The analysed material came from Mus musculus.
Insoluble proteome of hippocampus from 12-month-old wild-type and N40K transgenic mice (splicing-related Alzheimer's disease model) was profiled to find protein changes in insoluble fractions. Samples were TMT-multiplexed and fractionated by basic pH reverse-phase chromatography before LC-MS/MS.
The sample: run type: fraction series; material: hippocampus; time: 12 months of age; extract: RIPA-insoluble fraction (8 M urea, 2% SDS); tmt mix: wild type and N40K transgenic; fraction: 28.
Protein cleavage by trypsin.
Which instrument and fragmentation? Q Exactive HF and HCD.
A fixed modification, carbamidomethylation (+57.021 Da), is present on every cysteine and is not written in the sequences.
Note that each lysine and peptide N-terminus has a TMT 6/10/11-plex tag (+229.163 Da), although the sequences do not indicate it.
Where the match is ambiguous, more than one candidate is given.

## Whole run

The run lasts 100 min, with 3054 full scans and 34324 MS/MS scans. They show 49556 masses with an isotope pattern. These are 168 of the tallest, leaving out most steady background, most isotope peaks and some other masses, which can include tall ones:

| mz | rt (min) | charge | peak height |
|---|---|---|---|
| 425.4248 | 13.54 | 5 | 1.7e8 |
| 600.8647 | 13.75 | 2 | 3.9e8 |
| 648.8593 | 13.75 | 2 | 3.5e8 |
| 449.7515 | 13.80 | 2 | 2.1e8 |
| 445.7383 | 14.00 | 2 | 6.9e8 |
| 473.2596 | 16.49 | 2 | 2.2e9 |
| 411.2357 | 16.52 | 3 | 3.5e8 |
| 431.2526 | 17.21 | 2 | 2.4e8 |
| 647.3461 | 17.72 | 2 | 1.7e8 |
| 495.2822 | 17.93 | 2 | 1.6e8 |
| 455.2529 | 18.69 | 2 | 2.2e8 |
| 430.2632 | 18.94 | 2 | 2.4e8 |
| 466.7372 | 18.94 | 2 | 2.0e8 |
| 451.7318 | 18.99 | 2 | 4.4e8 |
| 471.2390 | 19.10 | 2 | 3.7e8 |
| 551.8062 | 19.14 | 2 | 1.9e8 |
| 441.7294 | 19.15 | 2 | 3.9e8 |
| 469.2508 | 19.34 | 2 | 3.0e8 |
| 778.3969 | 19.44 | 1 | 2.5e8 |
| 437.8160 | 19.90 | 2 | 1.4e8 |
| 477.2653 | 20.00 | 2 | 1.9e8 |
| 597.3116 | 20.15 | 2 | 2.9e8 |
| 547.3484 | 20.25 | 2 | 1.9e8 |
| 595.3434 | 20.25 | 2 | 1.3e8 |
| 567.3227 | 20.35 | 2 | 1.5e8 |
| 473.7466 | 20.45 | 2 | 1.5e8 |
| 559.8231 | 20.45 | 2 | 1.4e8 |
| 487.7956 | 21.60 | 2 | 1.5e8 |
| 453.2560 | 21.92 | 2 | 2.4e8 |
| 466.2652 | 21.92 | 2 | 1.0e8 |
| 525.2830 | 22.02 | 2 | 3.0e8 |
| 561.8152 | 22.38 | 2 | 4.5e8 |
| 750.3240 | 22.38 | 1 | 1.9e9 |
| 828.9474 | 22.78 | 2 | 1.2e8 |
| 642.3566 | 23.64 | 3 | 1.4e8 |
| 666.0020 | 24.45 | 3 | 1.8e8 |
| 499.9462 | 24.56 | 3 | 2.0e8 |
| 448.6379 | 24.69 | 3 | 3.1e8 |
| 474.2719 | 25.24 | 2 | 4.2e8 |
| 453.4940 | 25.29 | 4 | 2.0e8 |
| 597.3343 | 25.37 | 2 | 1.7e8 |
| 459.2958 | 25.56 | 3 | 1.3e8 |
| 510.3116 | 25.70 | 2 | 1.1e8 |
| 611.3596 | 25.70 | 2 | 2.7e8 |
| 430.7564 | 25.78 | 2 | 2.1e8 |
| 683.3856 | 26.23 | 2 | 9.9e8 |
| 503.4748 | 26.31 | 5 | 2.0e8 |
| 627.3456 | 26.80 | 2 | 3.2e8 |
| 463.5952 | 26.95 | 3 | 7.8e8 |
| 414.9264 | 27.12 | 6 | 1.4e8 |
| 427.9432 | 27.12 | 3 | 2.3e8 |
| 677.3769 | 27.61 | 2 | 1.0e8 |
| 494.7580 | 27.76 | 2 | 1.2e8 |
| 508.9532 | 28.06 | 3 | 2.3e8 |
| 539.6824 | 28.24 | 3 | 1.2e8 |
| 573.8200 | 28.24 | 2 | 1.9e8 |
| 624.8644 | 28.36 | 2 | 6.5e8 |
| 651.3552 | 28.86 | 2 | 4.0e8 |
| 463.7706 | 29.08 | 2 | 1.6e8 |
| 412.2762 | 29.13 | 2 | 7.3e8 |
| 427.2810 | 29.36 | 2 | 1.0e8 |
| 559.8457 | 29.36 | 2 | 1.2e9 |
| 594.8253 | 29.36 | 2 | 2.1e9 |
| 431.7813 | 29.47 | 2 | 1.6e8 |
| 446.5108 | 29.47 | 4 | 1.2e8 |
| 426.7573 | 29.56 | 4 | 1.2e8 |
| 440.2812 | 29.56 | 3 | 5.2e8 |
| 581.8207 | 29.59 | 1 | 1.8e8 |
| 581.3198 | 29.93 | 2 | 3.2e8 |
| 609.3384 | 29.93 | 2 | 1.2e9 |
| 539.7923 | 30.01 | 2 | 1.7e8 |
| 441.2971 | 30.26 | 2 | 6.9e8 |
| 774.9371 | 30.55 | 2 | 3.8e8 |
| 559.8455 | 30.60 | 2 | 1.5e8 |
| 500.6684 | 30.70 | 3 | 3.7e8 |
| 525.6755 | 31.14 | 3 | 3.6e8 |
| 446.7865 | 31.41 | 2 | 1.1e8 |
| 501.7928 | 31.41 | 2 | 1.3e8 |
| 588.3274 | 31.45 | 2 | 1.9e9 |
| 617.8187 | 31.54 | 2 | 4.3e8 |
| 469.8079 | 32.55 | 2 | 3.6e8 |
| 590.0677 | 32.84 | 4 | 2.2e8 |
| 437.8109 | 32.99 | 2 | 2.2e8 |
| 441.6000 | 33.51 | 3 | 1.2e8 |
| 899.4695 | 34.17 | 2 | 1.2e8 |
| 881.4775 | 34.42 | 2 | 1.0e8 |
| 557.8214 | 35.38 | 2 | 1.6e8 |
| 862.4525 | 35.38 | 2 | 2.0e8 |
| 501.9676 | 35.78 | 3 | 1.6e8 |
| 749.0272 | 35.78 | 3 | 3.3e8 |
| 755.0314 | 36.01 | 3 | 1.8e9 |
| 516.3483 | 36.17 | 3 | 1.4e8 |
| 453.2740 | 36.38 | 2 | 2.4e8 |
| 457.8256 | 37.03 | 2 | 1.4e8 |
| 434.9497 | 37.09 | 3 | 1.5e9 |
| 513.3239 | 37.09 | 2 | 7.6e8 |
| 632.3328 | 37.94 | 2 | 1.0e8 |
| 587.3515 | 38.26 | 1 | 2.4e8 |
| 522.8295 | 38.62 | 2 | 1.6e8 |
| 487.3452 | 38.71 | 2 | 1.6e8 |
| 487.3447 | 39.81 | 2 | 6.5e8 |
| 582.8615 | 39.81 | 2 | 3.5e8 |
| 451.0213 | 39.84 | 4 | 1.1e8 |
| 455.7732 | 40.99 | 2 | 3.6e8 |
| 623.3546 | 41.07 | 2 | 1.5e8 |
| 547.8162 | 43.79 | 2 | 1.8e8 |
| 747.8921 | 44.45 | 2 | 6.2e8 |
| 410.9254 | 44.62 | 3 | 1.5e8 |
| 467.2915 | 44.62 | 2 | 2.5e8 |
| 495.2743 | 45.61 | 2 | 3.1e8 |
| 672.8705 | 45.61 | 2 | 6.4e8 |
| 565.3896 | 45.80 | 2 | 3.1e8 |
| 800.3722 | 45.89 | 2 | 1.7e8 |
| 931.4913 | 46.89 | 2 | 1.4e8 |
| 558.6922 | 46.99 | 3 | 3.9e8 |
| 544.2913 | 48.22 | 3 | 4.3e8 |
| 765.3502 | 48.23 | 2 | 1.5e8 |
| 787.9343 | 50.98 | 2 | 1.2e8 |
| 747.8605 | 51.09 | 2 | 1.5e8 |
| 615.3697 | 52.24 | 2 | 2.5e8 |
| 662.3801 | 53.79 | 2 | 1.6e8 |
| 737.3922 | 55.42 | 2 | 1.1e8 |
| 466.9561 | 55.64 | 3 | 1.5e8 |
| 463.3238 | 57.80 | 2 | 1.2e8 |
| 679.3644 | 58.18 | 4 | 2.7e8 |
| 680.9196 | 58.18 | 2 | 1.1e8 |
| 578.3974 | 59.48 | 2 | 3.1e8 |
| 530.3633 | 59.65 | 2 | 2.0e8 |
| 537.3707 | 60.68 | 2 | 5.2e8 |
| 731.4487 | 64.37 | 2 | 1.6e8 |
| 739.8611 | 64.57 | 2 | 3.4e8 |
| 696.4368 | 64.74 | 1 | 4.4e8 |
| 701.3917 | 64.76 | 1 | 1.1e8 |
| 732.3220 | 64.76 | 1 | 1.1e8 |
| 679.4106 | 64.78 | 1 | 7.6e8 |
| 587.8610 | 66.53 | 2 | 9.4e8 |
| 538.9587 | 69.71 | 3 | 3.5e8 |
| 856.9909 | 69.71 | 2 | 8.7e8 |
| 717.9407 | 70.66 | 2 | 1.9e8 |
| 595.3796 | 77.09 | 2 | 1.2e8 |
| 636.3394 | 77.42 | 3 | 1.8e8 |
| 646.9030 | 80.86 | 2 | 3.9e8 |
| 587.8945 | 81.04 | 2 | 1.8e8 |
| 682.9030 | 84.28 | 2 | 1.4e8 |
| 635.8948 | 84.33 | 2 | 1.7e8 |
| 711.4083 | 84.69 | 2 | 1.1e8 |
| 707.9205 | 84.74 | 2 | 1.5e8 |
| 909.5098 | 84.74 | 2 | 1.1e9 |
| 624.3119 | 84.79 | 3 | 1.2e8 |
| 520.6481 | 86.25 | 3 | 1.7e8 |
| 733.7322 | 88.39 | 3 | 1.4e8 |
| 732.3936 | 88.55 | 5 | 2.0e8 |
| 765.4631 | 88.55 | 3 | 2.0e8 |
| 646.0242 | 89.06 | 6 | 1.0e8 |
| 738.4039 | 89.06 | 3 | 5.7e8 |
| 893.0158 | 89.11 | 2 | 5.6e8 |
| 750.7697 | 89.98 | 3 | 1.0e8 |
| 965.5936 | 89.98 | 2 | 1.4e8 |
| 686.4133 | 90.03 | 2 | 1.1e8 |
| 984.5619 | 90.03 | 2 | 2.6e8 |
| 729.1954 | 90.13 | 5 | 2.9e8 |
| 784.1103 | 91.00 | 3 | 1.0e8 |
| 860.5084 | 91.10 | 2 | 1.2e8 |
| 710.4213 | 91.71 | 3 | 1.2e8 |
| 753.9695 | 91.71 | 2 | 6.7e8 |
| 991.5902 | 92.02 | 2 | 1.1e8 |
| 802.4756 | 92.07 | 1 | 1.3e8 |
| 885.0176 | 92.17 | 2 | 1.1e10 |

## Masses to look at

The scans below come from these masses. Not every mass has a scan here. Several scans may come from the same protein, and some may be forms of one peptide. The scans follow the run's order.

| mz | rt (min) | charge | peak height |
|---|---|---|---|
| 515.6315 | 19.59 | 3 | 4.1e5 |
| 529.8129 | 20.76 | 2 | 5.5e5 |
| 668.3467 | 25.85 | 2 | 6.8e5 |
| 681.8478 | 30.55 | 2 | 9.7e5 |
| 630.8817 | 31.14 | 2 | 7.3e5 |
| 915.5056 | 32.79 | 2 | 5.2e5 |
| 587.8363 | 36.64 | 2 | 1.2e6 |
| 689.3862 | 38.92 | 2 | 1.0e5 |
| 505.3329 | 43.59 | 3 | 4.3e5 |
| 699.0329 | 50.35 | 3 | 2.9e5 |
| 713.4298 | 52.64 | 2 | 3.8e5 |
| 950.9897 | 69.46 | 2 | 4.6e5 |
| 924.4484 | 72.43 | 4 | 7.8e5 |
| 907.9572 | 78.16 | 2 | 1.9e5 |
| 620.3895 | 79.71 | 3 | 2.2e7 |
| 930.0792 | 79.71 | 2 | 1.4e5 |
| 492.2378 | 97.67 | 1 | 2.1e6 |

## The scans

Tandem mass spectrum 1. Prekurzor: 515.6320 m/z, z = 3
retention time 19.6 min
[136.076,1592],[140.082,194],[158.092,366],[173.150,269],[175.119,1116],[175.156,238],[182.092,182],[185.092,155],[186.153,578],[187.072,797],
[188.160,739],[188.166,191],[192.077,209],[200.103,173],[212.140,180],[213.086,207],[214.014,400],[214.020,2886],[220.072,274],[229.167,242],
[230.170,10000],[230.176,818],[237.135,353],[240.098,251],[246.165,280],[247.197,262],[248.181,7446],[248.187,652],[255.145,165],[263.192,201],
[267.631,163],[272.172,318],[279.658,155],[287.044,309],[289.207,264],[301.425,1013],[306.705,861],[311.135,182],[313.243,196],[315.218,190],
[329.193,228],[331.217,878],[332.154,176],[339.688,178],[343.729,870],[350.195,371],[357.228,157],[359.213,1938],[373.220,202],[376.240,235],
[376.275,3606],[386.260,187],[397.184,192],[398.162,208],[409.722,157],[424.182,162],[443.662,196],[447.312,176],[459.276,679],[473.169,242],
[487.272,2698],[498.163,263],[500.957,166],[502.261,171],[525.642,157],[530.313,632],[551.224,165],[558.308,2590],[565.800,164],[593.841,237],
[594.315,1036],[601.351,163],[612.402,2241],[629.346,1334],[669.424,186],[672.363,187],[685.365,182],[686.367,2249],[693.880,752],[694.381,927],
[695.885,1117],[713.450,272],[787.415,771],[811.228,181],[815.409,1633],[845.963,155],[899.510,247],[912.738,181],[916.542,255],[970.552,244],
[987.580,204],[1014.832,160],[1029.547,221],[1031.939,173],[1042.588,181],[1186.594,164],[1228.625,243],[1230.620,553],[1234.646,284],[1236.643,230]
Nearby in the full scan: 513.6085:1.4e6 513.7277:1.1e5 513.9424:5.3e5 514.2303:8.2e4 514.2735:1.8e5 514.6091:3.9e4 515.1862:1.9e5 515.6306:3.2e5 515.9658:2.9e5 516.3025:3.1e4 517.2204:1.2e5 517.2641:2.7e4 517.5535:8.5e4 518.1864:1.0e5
Assignment: EQAAGETPRK
P(correct): 99%
Source protein: SH2 domain-containing protein 3C (Sh2d3c, Q9QZS8)
Explained peaks: 200.10 (AAG internal) | 230.17 (intact tag) | 306.71 (y3-NH3++) | 315.22 (y3++) | 331.22 (a1) | 357.23 (y4-NH3++) | 359.21 (b1) | 376.28 (y1) | 459.28 (a2) | 487.27 (b2) | 530.31 (a3) | 558.31 (b3) | 593.84 (y9++) | 601.35 (a4) | 612.40 (y3-NH3) | 629.35 (b4) | 686.37 (b5) | 713.45 (y4-NH3) | 787.42 (a6) | 815.41 (b6) | 899.51 (y6-NH3) | 916.54 (y6) | 970.55 (y7-NH3) | 987.58 (y7)

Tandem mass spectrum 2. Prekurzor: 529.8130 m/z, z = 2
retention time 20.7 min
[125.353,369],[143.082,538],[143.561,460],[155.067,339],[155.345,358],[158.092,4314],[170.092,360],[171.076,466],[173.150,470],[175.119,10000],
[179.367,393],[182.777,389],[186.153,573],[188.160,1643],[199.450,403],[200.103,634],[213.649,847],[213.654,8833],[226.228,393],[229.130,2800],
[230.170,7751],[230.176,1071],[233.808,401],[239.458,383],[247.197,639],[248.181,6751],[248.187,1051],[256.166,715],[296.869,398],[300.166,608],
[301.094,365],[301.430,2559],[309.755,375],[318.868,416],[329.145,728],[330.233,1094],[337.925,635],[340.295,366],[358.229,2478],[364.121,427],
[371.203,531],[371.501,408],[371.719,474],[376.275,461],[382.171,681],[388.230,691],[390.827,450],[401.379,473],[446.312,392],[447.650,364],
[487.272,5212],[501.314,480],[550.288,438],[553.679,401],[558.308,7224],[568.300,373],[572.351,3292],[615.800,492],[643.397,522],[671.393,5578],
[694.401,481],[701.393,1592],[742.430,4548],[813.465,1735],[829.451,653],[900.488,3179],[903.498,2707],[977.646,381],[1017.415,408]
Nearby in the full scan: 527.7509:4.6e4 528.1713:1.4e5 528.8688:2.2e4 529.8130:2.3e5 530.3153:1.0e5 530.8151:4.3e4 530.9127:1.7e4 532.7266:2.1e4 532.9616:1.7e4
Assignment: QEALAAAR
P(correct): 50%
Competing matches: QEAIAAAR (confidence 50%)
Leucine and isoleucine cannot be told apart here.
Source protein: Selenoprotein S (Selenos, Q9BCZ4) (or a close relative)
Explained peaks (first sequence): 143.08 (AA internal) | 158.09 (y1-NH3) | 175.12 (y1) | 229.13 (y2-NH3) | 230.17 (intact tag) | 256.17 (ALA internal) | 300.17 (y3-NH3) | 330.23 (a1) | 358.23 (b1) | 371.20 (y4-NH3) | 388.23 (y4) | 487.27 (b2) | 501.31 (y5) | 558.31 (b3) | 572.35 (y6) | 643.40 (a4) | 671.39 (b4) | 701.39 (y7) | 742.43 (b5) | 813.47 (b6)

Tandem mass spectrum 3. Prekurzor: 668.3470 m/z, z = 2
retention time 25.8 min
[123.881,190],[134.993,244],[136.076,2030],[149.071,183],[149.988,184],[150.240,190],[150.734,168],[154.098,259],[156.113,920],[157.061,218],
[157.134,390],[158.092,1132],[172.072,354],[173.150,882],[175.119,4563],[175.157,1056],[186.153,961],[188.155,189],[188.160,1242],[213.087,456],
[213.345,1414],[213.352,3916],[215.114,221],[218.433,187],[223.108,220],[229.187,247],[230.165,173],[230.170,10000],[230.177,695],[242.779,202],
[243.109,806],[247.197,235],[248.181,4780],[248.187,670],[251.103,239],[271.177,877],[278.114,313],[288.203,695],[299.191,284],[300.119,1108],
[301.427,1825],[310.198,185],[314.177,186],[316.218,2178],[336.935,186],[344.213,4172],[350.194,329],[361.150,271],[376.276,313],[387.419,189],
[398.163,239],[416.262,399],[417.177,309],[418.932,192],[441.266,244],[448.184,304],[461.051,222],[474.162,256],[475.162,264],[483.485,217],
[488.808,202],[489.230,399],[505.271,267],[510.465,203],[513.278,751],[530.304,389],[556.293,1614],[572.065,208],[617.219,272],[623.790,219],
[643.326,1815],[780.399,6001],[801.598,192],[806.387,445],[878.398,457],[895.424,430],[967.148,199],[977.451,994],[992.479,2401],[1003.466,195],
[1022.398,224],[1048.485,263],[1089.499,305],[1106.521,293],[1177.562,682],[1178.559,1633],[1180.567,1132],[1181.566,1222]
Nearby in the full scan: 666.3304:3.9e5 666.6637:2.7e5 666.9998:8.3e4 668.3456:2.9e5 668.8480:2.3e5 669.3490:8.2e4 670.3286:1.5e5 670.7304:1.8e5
Assignment: NPDSYNGAIR
P(correct): 99%
Source protein: NudC domain-containing protein 3 (Nudcd3, Q8R1N4)
Explained peaks: 136.08 (immonium Y) | 158.09 (y1-NH3) | 172.07 (NG internal) | 175.12 (y1) | 213.09 (PD internal) | 223.11 (SY-CO internal) | 230.17 (intact tag) | 243.11 (NGA internal) | 251.10 (SY internal) | 271.18 (y2-NH3) | 278.11 (YN internal) | 288.20 (y2) | 300.12 (PDS internal) | 316.22 (a1) | 344.21 (b1) | 416.26 (y4) | 441.27 (b2) | 513.28 (y5-NH3) | 530.30 (y5) | 556.29 (b3) | 643.33 (b4) | 780.40 (y7) | 806.39 (b5) | 878.40 (y8-NH3) | 895.42 (y8) | 977.45 (b7) | 992.48 (y9) | 1048.49 (b8)

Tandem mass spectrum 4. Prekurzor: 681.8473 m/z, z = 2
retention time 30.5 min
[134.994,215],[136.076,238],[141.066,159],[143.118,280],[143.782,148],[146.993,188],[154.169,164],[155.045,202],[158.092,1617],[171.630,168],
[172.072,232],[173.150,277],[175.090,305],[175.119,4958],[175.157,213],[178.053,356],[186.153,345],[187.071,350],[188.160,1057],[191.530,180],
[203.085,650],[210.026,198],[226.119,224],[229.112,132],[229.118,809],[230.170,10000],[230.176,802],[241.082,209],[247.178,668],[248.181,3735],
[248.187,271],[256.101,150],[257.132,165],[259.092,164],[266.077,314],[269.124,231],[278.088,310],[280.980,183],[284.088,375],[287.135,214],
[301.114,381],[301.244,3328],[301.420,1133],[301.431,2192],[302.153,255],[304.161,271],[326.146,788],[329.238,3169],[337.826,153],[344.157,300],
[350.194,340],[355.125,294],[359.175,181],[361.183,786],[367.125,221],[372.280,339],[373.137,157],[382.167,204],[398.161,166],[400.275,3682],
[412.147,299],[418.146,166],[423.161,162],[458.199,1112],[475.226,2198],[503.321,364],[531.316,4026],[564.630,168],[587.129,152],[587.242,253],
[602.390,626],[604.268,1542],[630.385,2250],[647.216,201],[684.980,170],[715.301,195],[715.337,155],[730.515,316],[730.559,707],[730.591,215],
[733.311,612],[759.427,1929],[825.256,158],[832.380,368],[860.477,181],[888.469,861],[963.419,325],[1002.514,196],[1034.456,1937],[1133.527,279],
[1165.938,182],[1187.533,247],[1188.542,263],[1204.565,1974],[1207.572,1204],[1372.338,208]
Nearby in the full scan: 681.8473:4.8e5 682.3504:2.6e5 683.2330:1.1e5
Assignment: VAMVEENGER
P(correct): 99%
Source protein: NudC domain-containing protein 3 (Nudcd3, Q8R1N4)
Explained peaks: 158.09 (y1-NH3) | 172.07 (NG internal) | 175.09 (AM-CO internal) | 175.12 (y1) | 187.07 (GE internal) | 203.09 (AM internal) | 229.12 (VE internal) | 230.17 (intact tag) | 241.08 (EE-H2O internal) | 259.09 (EE internal) | 287.14 (y2-NH3) | 301.11 (ENG internal) | 301.24 (a1) | 302.15 (AMV internal) | 304.16 (y2) | 329.24 (b1) | 344.16 (y3-NH3) | 355.13 (EEN-H2O internal) | 361.18 (y3) | 372.28 (a2) | 373.14 (EEN internal) | 400.28 (b2) | 458.20 (y4-NH3) | 475.23 (y4) | 503.32 (a3) | 531.32 (b3) | 587.24 (y5-NH3) | 602.39 (a4) | 604.27 (y5) | 630.39 (b4) | 715.30 (y6-H2O) | 733.31 (y6) | 759.43 (b5) | 832.38 (y7) | 860.48 (a6) | 888.47 (b6) | 963.42 (y8) | 1002.51 (b7) | 1034.46 (y9)

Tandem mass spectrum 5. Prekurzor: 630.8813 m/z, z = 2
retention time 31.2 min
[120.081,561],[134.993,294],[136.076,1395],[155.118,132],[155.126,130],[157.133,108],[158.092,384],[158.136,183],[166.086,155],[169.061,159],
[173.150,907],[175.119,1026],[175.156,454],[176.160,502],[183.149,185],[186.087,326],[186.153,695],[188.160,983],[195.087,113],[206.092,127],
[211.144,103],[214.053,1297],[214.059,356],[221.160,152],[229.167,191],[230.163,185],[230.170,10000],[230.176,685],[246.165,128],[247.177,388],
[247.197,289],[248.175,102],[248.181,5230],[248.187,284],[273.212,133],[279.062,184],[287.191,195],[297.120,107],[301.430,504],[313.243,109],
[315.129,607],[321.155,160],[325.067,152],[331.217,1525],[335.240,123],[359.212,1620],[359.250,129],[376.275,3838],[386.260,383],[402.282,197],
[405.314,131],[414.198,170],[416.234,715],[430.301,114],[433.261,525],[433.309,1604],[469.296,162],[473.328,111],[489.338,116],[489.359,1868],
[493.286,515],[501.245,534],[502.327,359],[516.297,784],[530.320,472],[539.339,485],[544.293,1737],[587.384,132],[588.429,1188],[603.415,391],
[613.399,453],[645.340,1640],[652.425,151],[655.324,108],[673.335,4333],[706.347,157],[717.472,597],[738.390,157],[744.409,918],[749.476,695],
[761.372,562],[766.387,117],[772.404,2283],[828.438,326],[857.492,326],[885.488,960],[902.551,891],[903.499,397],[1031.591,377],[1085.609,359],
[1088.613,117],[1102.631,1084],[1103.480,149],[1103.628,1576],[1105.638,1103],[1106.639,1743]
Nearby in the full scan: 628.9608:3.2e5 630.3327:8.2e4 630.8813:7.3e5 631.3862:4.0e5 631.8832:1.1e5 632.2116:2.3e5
Assignment: EGQEVLK
P(correct): 99%
Source protein: Superkiller complex protein 3 (Skic3, F8VPK0)
Explained peaks: 230.17 (intact tag) | 297.12 (GQE-H2O internal) | 315.13 (GQE internal) | 331.22 (a1) | 359.21 (b1) | 359.25 (y1-NH3) | 376.28 (y1) | 414.20 (GQEV internal) | 416.23 (b2) | 489.36 (y2) | 516.30 (a3) | 544.29 (b3) | 588.43 (y3) | 645.34 (a4) | 655.32 (b4-H2O) | 673.34 (b4) | 717.47 (y4) | 744.41 (a5) | 772.40 (b5) | 857.49 (a6) | 885.49 (b6) | 902.55 (y6)

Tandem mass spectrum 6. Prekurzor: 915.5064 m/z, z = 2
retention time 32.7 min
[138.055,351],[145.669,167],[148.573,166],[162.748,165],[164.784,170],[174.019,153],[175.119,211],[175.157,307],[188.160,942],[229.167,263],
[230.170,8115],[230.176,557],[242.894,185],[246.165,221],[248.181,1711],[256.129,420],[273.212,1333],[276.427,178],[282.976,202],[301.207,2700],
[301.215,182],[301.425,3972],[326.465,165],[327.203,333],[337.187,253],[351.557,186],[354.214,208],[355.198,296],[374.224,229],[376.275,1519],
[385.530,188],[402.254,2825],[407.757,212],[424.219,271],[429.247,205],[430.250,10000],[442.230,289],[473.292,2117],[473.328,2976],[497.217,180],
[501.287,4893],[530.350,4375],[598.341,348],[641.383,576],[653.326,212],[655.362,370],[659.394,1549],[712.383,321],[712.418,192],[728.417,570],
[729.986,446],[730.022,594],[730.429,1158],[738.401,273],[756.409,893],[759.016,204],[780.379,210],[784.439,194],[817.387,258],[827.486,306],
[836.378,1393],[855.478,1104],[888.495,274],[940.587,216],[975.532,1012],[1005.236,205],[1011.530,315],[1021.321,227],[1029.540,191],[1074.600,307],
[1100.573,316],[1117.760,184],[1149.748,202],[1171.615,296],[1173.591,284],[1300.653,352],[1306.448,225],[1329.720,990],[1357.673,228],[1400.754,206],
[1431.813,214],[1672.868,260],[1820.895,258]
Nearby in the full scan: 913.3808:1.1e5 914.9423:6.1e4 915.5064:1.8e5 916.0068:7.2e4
Assignment: AEAPGTVSSAAEGPK
P(correct): 99%
Source protein: NudC domain-containing protein 3 (Nudcd3, Q8R1N4)
Explained peaks: 230.17 (intact tag) | 256.13 (PGT internal) | 273.21 (a1) | 301.21 (b1) | 355.20 (PGTV internal) | 376.28 (y1) | 402.25 (a2) | 430.25 (b2) | 442.23 (PGTVS internal) | 473.29 (a3) | 473.33 (y2) | 501.29 (b3) | 530.35 (y3) | 598.34 (b4) | 641.38 (y4-H2O) | 655.36 (b5) | 659.39 (y4) | 712.42 (y5-H2O) | 728.42 (a6) | 730.43 (y5) | 738.40 (b6-H2O) | 756.41 (b6) | 784.44 (y6-NH3) | 827.49 (a7) | 855.48 (b7) | 888.50 (y7) | 975.53 (y8) | 1011.53 (b9-H2O) | 1029.54 (b9) | 1074.60 (y9) | 1100.57 (b10) | 1171.62 (b11) | 1300.65 (b12) | 1329.72 (y12) | 1357.67 (b13) | 1400.75 (y13)

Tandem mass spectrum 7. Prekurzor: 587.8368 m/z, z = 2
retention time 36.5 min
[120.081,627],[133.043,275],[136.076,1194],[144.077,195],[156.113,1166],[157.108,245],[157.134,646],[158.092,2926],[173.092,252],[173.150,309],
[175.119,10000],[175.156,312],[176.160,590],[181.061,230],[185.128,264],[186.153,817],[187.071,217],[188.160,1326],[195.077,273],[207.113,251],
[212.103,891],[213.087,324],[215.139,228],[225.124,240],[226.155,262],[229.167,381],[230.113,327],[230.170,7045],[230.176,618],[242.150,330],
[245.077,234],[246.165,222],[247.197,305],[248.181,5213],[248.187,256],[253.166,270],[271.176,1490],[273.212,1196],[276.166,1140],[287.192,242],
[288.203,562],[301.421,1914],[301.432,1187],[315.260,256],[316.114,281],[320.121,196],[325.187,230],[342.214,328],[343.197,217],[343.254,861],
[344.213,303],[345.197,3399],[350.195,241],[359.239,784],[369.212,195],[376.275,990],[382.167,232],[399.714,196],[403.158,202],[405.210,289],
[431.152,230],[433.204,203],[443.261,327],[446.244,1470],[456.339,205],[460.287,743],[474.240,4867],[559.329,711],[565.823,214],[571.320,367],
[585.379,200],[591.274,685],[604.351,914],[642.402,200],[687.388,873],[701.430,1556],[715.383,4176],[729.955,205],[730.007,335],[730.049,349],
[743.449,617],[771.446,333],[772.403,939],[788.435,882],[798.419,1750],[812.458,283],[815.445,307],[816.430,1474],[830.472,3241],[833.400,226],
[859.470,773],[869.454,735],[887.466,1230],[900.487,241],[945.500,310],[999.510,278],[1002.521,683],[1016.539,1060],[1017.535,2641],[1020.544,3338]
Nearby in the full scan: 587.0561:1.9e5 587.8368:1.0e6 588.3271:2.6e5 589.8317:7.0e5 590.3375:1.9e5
Assignment: DELQTALR
P(correct): 99%
Source protein: Myosin phosphatase Rho-interacting protein (Mprip, Q5SWZ5)
Explained peaks: 157.11 (y1-H2O) | 157.13 (AL-CO internal) | 158.09 (y1-NH3) | 173.09 (TA internal) | 175.12 (y1) | 185.13 (AL internal) | 212.10 (QT-H2O internal) | 230.11 (QT internal) | 230.17 (intact tag) | 242.15 (LQ internal) | 271.18 (y2-NH3) | 288.20 (y2) | 325.19 (LQT-H2O internal) | 342.21 (y3-NH3) | 343.20 (LQT internal) | 345.20 (b1) | 359.24 (y3) | 443.26 (y4-NH3) | 446.24 (a2) | 460.29 (y4) | 474.24 (b2) | 559.33 (a3) | 571.32 (y5-NH3) | 687.39 (a4) | 701.43 (y6) | 715.38 (b4) | 788.44 (a5) | 798.42 (b5-H2O) | 812.46 (y7-H2O) | 816.43 (b5) | 830.47 (y7) | 859.47 (a6) | 869.45 (b6-H2O) | 887.47 (b6)

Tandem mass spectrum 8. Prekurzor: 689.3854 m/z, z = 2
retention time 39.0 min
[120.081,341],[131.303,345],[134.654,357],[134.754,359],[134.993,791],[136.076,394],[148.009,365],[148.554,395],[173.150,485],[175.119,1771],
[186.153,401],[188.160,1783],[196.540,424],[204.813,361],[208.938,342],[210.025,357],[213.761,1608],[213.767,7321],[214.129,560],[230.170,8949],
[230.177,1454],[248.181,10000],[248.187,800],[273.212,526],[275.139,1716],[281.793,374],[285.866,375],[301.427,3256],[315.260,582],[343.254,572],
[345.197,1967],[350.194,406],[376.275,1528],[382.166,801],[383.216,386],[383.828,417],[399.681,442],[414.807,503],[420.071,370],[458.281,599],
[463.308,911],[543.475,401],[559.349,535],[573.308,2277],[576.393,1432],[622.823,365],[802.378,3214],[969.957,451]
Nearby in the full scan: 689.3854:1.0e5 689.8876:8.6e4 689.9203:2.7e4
Assignment: DLDNDLSK
P(correct): 98%
Source protein: Coiled-coil domain-containing protein 40 (Ccdc40, Q8BI79)
Explained peaks: 230.17 (intact tag) | 345.20 (b1) | 376.28 (y1) | 458.28 (b2) | 463.31 (y2) | 573.31 (b3) | 576.39 (y3) | 802.38 (b5)

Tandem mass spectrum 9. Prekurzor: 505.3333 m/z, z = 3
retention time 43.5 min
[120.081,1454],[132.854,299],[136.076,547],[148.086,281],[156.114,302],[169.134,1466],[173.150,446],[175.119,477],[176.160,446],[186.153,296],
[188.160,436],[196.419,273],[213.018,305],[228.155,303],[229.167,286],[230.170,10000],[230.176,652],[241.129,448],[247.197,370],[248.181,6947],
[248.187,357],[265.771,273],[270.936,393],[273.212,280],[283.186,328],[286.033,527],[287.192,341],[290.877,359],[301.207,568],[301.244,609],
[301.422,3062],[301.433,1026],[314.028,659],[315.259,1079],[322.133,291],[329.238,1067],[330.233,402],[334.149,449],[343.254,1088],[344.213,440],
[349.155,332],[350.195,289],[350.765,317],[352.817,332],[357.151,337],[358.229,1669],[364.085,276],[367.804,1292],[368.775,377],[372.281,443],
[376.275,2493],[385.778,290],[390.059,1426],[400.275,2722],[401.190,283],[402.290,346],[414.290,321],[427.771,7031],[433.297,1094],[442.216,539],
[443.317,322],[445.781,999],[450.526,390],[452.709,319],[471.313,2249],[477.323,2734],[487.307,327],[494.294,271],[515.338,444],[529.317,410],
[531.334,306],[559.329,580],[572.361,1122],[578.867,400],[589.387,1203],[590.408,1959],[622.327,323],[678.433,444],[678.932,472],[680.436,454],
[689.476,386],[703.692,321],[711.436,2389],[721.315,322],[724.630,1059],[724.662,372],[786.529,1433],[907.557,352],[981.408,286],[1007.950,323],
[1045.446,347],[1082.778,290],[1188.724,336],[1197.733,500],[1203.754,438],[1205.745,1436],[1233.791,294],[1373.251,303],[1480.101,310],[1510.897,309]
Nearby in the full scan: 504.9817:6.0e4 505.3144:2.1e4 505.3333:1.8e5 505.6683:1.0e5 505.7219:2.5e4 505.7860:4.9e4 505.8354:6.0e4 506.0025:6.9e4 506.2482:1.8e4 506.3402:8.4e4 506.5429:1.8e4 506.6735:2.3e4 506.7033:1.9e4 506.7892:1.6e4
Assignment: GALTRPVLTK
P(correct): 99%
Source protein: Chromatin target of PRMT1 protein (Chtop, Q9CY57)
Explained peaks: 230.17 (intact tag) | 287.19 (b1) | 330.23 (a2) | 358.23 (b2) | 376.28 (y1) | 443.32 (a3) | 471.31 (b3) | 477.32 (y2) | 572.36 (b4) | 590.41 (y3) | 689.48 (y4) | 711.44 (b5-NH3) | 786.53 (y5) | 907.56 (b7-NH3)

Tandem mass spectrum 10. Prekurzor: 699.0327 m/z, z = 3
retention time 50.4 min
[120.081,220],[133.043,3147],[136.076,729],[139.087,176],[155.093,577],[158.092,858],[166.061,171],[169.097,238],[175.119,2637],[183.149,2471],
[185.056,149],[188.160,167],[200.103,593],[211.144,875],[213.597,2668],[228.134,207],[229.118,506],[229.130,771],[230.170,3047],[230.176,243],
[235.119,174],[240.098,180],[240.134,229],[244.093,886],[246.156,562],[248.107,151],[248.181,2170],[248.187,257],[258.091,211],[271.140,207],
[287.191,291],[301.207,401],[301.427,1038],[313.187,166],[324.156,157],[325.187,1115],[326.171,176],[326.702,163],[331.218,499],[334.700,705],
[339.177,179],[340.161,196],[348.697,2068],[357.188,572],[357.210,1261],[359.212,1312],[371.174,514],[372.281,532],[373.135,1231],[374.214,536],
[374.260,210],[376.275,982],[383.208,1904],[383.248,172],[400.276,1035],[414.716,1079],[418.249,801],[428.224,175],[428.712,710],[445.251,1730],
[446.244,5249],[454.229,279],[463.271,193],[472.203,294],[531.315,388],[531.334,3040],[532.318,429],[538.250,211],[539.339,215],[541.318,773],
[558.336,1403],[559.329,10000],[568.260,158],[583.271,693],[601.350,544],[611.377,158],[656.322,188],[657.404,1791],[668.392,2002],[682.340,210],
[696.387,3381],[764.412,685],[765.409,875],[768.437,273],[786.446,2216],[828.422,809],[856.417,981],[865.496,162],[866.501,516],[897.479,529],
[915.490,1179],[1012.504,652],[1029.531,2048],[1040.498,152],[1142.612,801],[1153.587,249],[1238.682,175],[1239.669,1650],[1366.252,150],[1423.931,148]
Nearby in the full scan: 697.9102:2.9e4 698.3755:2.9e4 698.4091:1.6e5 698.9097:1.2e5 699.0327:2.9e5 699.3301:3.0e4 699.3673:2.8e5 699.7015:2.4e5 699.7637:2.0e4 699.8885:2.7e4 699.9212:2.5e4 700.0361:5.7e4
Assignment: ESLHCPLNEEVIAQAR
P(correct): 99%
Source protein: E3 ubiquitin-protein ligase UBR1 (Ubr1, O70481)
Explained peaks: 133.04 (immonium C(cam)) | 158.09 (y1-NH3) | 175.12 (y1) | 183.15 (PL-CO internal) | 200.10 (AQ internal) | 211.14 (PL internal) | 228.13 (LN internal) | 229.12 (EV internal) | 229.13 (y2-NH3) | 230.17 (intact tag) | 244.09 (NE internal) | 246.16 (y2) | 258.09 (CP internal) | 271.14 (AQA internal) | 313.19 (IAQ internal) | 325.19 (PLN internal) | 331.22 (a1) | 348.70 (b4++) | 357.19 (y3-NH3) | 359.21 (b1) | 371.17 (CPL internal) | 373.14 (NEE internal) | 374.21 (y3) | 418.25 (a2) | 428.22 (y4-NH3) | 428.71 (b5++) | 445.25 (y4) | 446.24 (b2) | 454.23 (PLNE internal) | 472.20 (NEEV internal) | 531.33 (a3) | 541.32 (b3-H2O) | 558.34 (y5) | 559.33 (b3) | 583.27 (PLNEE internal) | 657.40 (y6) | 668.39 (a4) | 682.34 (PLNEEV internal) | 696.39 (b4) | 768.44 (y7-H2O) | 786.45 (y7) | 828.42 (a5) | 856.42 (b5) | 897.48 (y8-H2O) | 915.49 (y8) | 1012.50 (y9-NH3) | 1029.53 (y9) | 1142.61 (y10) | 1239.67 (y11)

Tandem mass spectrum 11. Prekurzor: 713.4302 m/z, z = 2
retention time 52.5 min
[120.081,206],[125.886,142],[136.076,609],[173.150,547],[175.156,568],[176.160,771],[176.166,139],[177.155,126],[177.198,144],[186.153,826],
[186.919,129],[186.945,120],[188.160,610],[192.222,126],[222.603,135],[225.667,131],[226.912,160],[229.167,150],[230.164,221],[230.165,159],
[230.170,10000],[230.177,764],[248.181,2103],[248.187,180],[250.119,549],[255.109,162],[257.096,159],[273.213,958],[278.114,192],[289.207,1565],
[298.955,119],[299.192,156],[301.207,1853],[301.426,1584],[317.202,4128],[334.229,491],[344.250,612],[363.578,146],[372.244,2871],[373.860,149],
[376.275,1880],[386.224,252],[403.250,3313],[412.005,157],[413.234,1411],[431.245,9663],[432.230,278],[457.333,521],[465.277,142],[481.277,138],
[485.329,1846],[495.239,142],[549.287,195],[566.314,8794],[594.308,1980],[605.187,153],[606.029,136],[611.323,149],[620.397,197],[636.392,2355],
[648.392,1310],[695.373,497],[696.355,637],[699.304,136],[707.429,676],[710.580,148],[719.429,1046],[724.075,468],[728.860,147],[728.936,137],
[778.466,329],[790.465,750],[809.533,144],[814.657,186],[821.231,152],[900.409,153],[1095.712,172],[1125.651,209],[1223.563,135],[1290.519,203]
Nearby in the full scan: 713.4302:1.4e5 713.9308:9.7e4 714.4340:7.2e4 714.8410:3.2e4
Assignment: AALYAAPYK
P(correct): 99%
Source protein: Glycolipid transfer protein (Gltp, Q9JL62)
Explained peaks: 136.08 (immonium Y) | 230.17 (intact tag) | 273.21 (a1) | 301.21 (b1) | 344.25 (a2) | 372.24 (b2) | 376.28 (y1) | 457.33 (a3) | 485.33 (b3) | 620.40 (a4) | 636.39 (y3) | 648.39 (b4) | 707.43 (y4) | 719.43 (b5) | 778.47 (y5) | 790.47 (b6) | 1125.65 (y8)

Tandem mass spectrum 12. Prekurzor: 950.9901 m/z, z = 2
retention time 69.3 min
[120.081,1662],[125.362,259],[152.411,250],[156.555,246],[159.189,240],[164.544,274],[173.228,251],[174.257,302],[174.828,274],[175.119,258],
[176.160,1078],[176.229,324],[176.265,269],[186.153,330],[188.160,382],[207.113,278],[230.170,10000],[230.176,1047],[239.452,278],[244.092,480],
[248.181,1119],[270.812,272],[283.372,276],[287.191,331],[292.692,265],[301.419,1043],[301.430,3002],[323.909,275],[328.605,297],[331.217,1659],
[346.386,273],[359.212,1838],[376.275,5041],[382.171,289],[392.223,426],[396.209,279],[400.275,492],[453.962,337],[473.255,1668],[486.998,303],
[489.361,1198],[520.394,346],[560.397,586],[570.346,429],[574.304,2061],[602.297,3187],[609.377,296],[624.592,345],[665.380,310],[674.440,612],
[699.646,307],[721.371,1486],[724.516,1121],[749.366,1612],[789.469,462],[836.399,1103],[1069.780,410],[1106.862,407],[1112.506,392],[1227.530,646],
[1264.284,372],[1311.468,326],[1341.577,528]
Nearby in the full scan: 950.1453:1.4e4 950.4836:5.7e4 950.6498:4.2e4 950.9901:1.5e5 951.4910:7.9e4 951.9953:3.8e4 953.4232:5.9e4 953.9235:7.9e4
Assignment: ENEFSFEDNAIK
P(correct): 99%
Source protein: Chromodomain helicase DNA binding protein 3 (Chd3, B1AR17)
Explained peaks: 120.08 (immonium F) | 230.17 (intact tag) | 244.09 (NE internal) | 331.22 (a1) | 359.21 (b1) | 376.28 (y1) | 473.26 (b2) | 489.36 (y2) | 560.40 (y3) | 574.30 (a3) | 602.30 (b3) | 674.44 (y4) | 721.37 (a4) | 749.37 (b4) | 789.47 (y5) | 836.40 (b5) | 1112.51 (b7) | 1227.53 (b8) | 1341.58 (b9)

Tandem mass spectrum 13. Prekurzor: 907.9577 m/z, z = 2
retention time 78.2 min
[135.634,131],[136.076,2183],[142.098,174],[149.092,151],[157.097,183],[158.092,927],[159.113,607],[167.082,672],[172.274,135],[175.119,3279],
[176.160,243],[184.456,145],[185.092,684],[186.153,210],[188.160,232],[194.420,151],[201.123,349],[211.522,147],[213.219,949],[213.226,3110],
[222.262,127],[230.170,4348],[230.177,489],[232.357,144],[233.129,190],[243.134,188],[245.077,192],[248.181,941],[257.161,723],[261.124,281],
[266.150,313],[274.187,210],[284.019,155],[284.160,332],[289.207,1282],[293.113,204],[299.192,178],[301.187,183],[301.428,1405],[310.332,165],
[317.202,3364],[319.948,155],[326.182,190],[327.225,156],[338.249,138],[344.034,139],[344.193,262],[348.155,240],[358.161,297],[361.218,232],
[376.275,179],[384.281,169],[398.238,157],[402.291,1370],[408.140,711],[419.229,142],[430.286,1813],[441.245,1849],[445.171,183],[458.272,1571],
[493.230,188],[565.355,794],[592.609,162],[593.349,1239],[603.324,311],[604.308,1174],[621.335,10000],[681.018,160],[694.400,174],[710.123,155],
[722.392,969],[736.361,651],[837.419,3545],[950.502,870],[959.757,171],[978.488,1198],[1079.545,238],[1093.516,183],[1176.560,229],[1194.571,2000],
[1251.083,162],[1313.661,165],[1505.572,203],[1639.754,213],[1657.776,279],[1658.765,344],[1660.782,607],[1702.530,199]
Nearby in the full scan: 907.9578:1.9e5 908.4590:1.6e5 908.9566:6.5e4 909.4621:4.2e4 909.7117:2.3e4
Assignment: SLYEDLEDYPSVR
P(correct): 99%
Source protein: von Hippel-Lindau disease tumor suppressor (Vhl, P40338)
Explained peaks: 136.08 (immonium Y) | 157.10 (PS-CO internal) | 158.09 (y1-NH3) | 167.08 (PS-H2O internal) | 175.12 (y1) | 185.09 (PS internal) | 230.17 (intact tag) | 233.13 (YP-CO internal) | 243.13 (LE internal) | 245.08 (ED internal) | 257.16 (y2-NH3) | 261.12 (YP internal) | 266.15 (PSV-H2O internal) | 274.19 (y2) | 284.16 (PSV internal) | 289.21 (a1) | 293.11 (YE internal) | 317.20 (b1) | 344.19 (y3-NH3) | 348.16 (YPS internal) | 358.16 (EDL internal) | 361.22 (y3) | 402.29 (a2) | 408.14 (YED internal) | 430.29 (b2) | 441.25 (y4-NH3) | 458.27 (y4) | 565.36 (a3) | 593.35 (b3) | 603.32 (y5-H2O) | 604.31 (y5-NH3) | 621.34 (y5) | 694.40 (a4) | 722.39 (b4) | 736.36 (y6) | 837.42 (b5) | 950.50 (b6) | 978.49 (y8) | 1079.55 (b7) | 1093.52 (y9) | 1176.56 (b8-H2O) | 1194.57 (b8)

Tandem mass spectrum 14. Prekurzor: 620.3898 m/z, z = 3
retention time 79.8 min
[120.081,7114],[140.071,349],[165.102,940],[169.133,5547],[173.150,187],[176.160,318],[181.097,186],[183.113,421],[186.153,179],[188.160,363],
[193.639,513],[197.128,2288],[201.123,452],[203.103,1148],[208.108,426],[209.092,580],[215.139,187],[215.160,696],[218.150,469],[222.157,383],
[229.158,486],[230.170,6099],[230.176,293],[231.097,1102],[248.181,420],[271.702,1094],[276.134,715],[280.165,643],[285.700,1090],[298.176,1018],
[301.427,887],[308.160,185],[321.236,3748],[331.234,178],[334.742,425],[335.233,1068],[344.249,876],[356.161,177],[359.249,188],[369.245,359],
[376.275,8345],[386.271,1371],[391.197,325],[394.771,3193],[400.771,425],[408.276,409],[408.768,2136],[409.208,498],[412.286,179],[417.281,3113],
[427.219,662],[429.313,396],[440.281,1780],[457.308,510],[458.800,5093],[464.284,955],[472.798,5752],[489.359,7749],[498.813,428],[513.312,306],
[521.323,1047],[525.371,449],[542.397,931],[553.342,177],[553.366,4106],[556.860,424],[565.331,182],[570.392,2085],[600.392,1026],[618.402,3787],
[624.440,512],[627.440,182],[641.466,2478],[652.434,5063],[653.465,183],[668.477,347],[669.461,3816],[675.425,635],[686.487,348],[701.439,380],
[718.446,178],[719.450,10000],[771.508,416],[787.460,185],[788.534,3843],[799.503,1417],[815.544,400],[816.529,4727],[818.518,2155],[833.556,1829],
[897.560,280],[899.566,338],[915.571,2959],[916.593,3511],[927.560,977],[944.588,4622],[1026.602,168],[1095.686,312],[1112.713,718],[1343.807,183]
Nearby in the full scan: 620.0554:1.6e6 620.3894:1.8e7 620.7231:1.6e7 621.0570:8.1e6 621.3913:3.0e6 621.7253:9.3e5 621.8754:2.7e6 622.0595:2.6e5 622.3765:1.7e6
Assignment: RALVFQPVTELK
P(correct): 99%
Source protein: ATP-dependent 6-phosphofructokinase, muscle type (Pfkm, P47857)
Explained peaks: 120.08 (immonium F) | 169.13 (PV-CO internal) | 183.11 (VT-H2O internal) | 193.64 (b1++) | 197.13 (PV internal) | 201.12 (VT internal) | 203.10 (TE-CO internal) | 229.16 (b2++) | 230.17 (intact tag) | 231.10 (TE internal) | 276.13 (FQ internal) | 280.17 (PVT-H2O internal) | 285.70 (b3++) | 298.18 (PVT internal) | 335.23 (b4++) | 359.25 (y1-NH3) | 376.28 (y1) | 386.27 (b1) | 408.77 (b5++) | 427.22 (PVTE internal) | 429.31 (a2) | 440.28 (b2-NH3) | 457.31 (b2) | 464.28 (b6-NH3++) | 472.80 (b6++) | 489.36 (y2) | 513.31 (y7-H2O++) | 521.32 (b7++) | 542.40 (a3) | 553.37 (b3-NH3) | 570.39 (b3) | 600.39 (y3-H2O) | 618.40 (y3) | 641.47 (a4) | 652.43 (b4-NH3) | 669.46 (b4) | 701.44 (y4-H2O) | 719.45 (y4) | 788.53 (a5) | 799.50 (b5-NH3) | 816.53 (b5) | 818.52 (y5) | 897.56 (y6-H2O) | 915.57 (y6) | 916.59 (a6) | 927.56 (b6-NH3) | 944.59 (b6) | 1026.60 (y7-NH3)

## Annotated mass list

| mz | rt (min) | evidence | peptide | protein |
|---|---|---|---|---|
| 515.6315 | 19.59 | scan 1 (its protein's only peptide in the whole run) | EQAAGETPRK | Sh2d3c (rests on one peptide) |
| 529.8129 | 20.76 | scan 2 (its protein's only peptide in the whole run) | QEALAAAR (I or L uncertain) | Selenos (or a close relative) (rests on one peptide) |
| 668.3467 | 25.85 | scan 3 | NPDSYNGAIR | Nudcd3 |
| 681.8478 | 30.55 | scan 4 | VAMVEENGER | Nudcd3 |
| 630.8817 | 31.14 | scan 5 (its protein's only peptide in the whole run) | EGQEVLK | Skic3 (rests on one peptide) |
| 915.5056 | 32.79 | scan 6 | AEAPGTVSSAAEGPK | Nudcd3 |
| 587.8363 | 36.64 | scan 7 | DELQTALR | Mprip |
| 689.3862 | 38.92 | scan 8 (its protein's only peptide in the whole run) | DLDNDLSK | Ccdc40 (rests on one peptide) |
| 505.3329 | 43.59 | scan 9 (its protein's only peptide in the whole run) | GALTRPVLTK | Chtop (rests on one peptide) |
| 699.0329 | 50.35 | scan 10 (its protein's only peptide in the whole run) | ESLHCPLNEEVIAQAR | Ubr1 (rests on one peptide) |
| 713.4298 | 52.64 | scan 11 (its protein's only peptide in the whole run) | AALYAAPYK | Gltp (rests on one peptide) |
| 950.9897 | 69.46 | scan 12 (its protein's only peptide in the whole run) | ENEFSFEDNAIK | Chd3 (rests on one peptide) |
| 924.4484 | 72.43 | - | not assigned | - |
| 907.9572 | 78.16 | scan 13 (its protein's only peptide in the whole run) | SLYEDLEDYPSVR | Vhl (rests on one peptide) |
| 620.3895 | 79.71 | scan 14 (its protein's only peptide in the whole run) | RALVFQPVTELK | Pfkm (rests on one peptide) |
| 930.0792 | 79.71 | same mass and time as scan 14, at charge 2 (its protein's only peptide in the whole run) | RALVFQPVTELK | Pfkm (rests on one peptide) |
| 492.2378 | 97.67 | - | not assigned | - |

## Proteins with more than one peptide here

- Scans 3, 4 and 6: 3 peptides of NudC domain-containing protein 3 (Nudcd3, Q8R1N4). These scans cover residues 151-165, 180-189 and 228-237 of its 363 residues.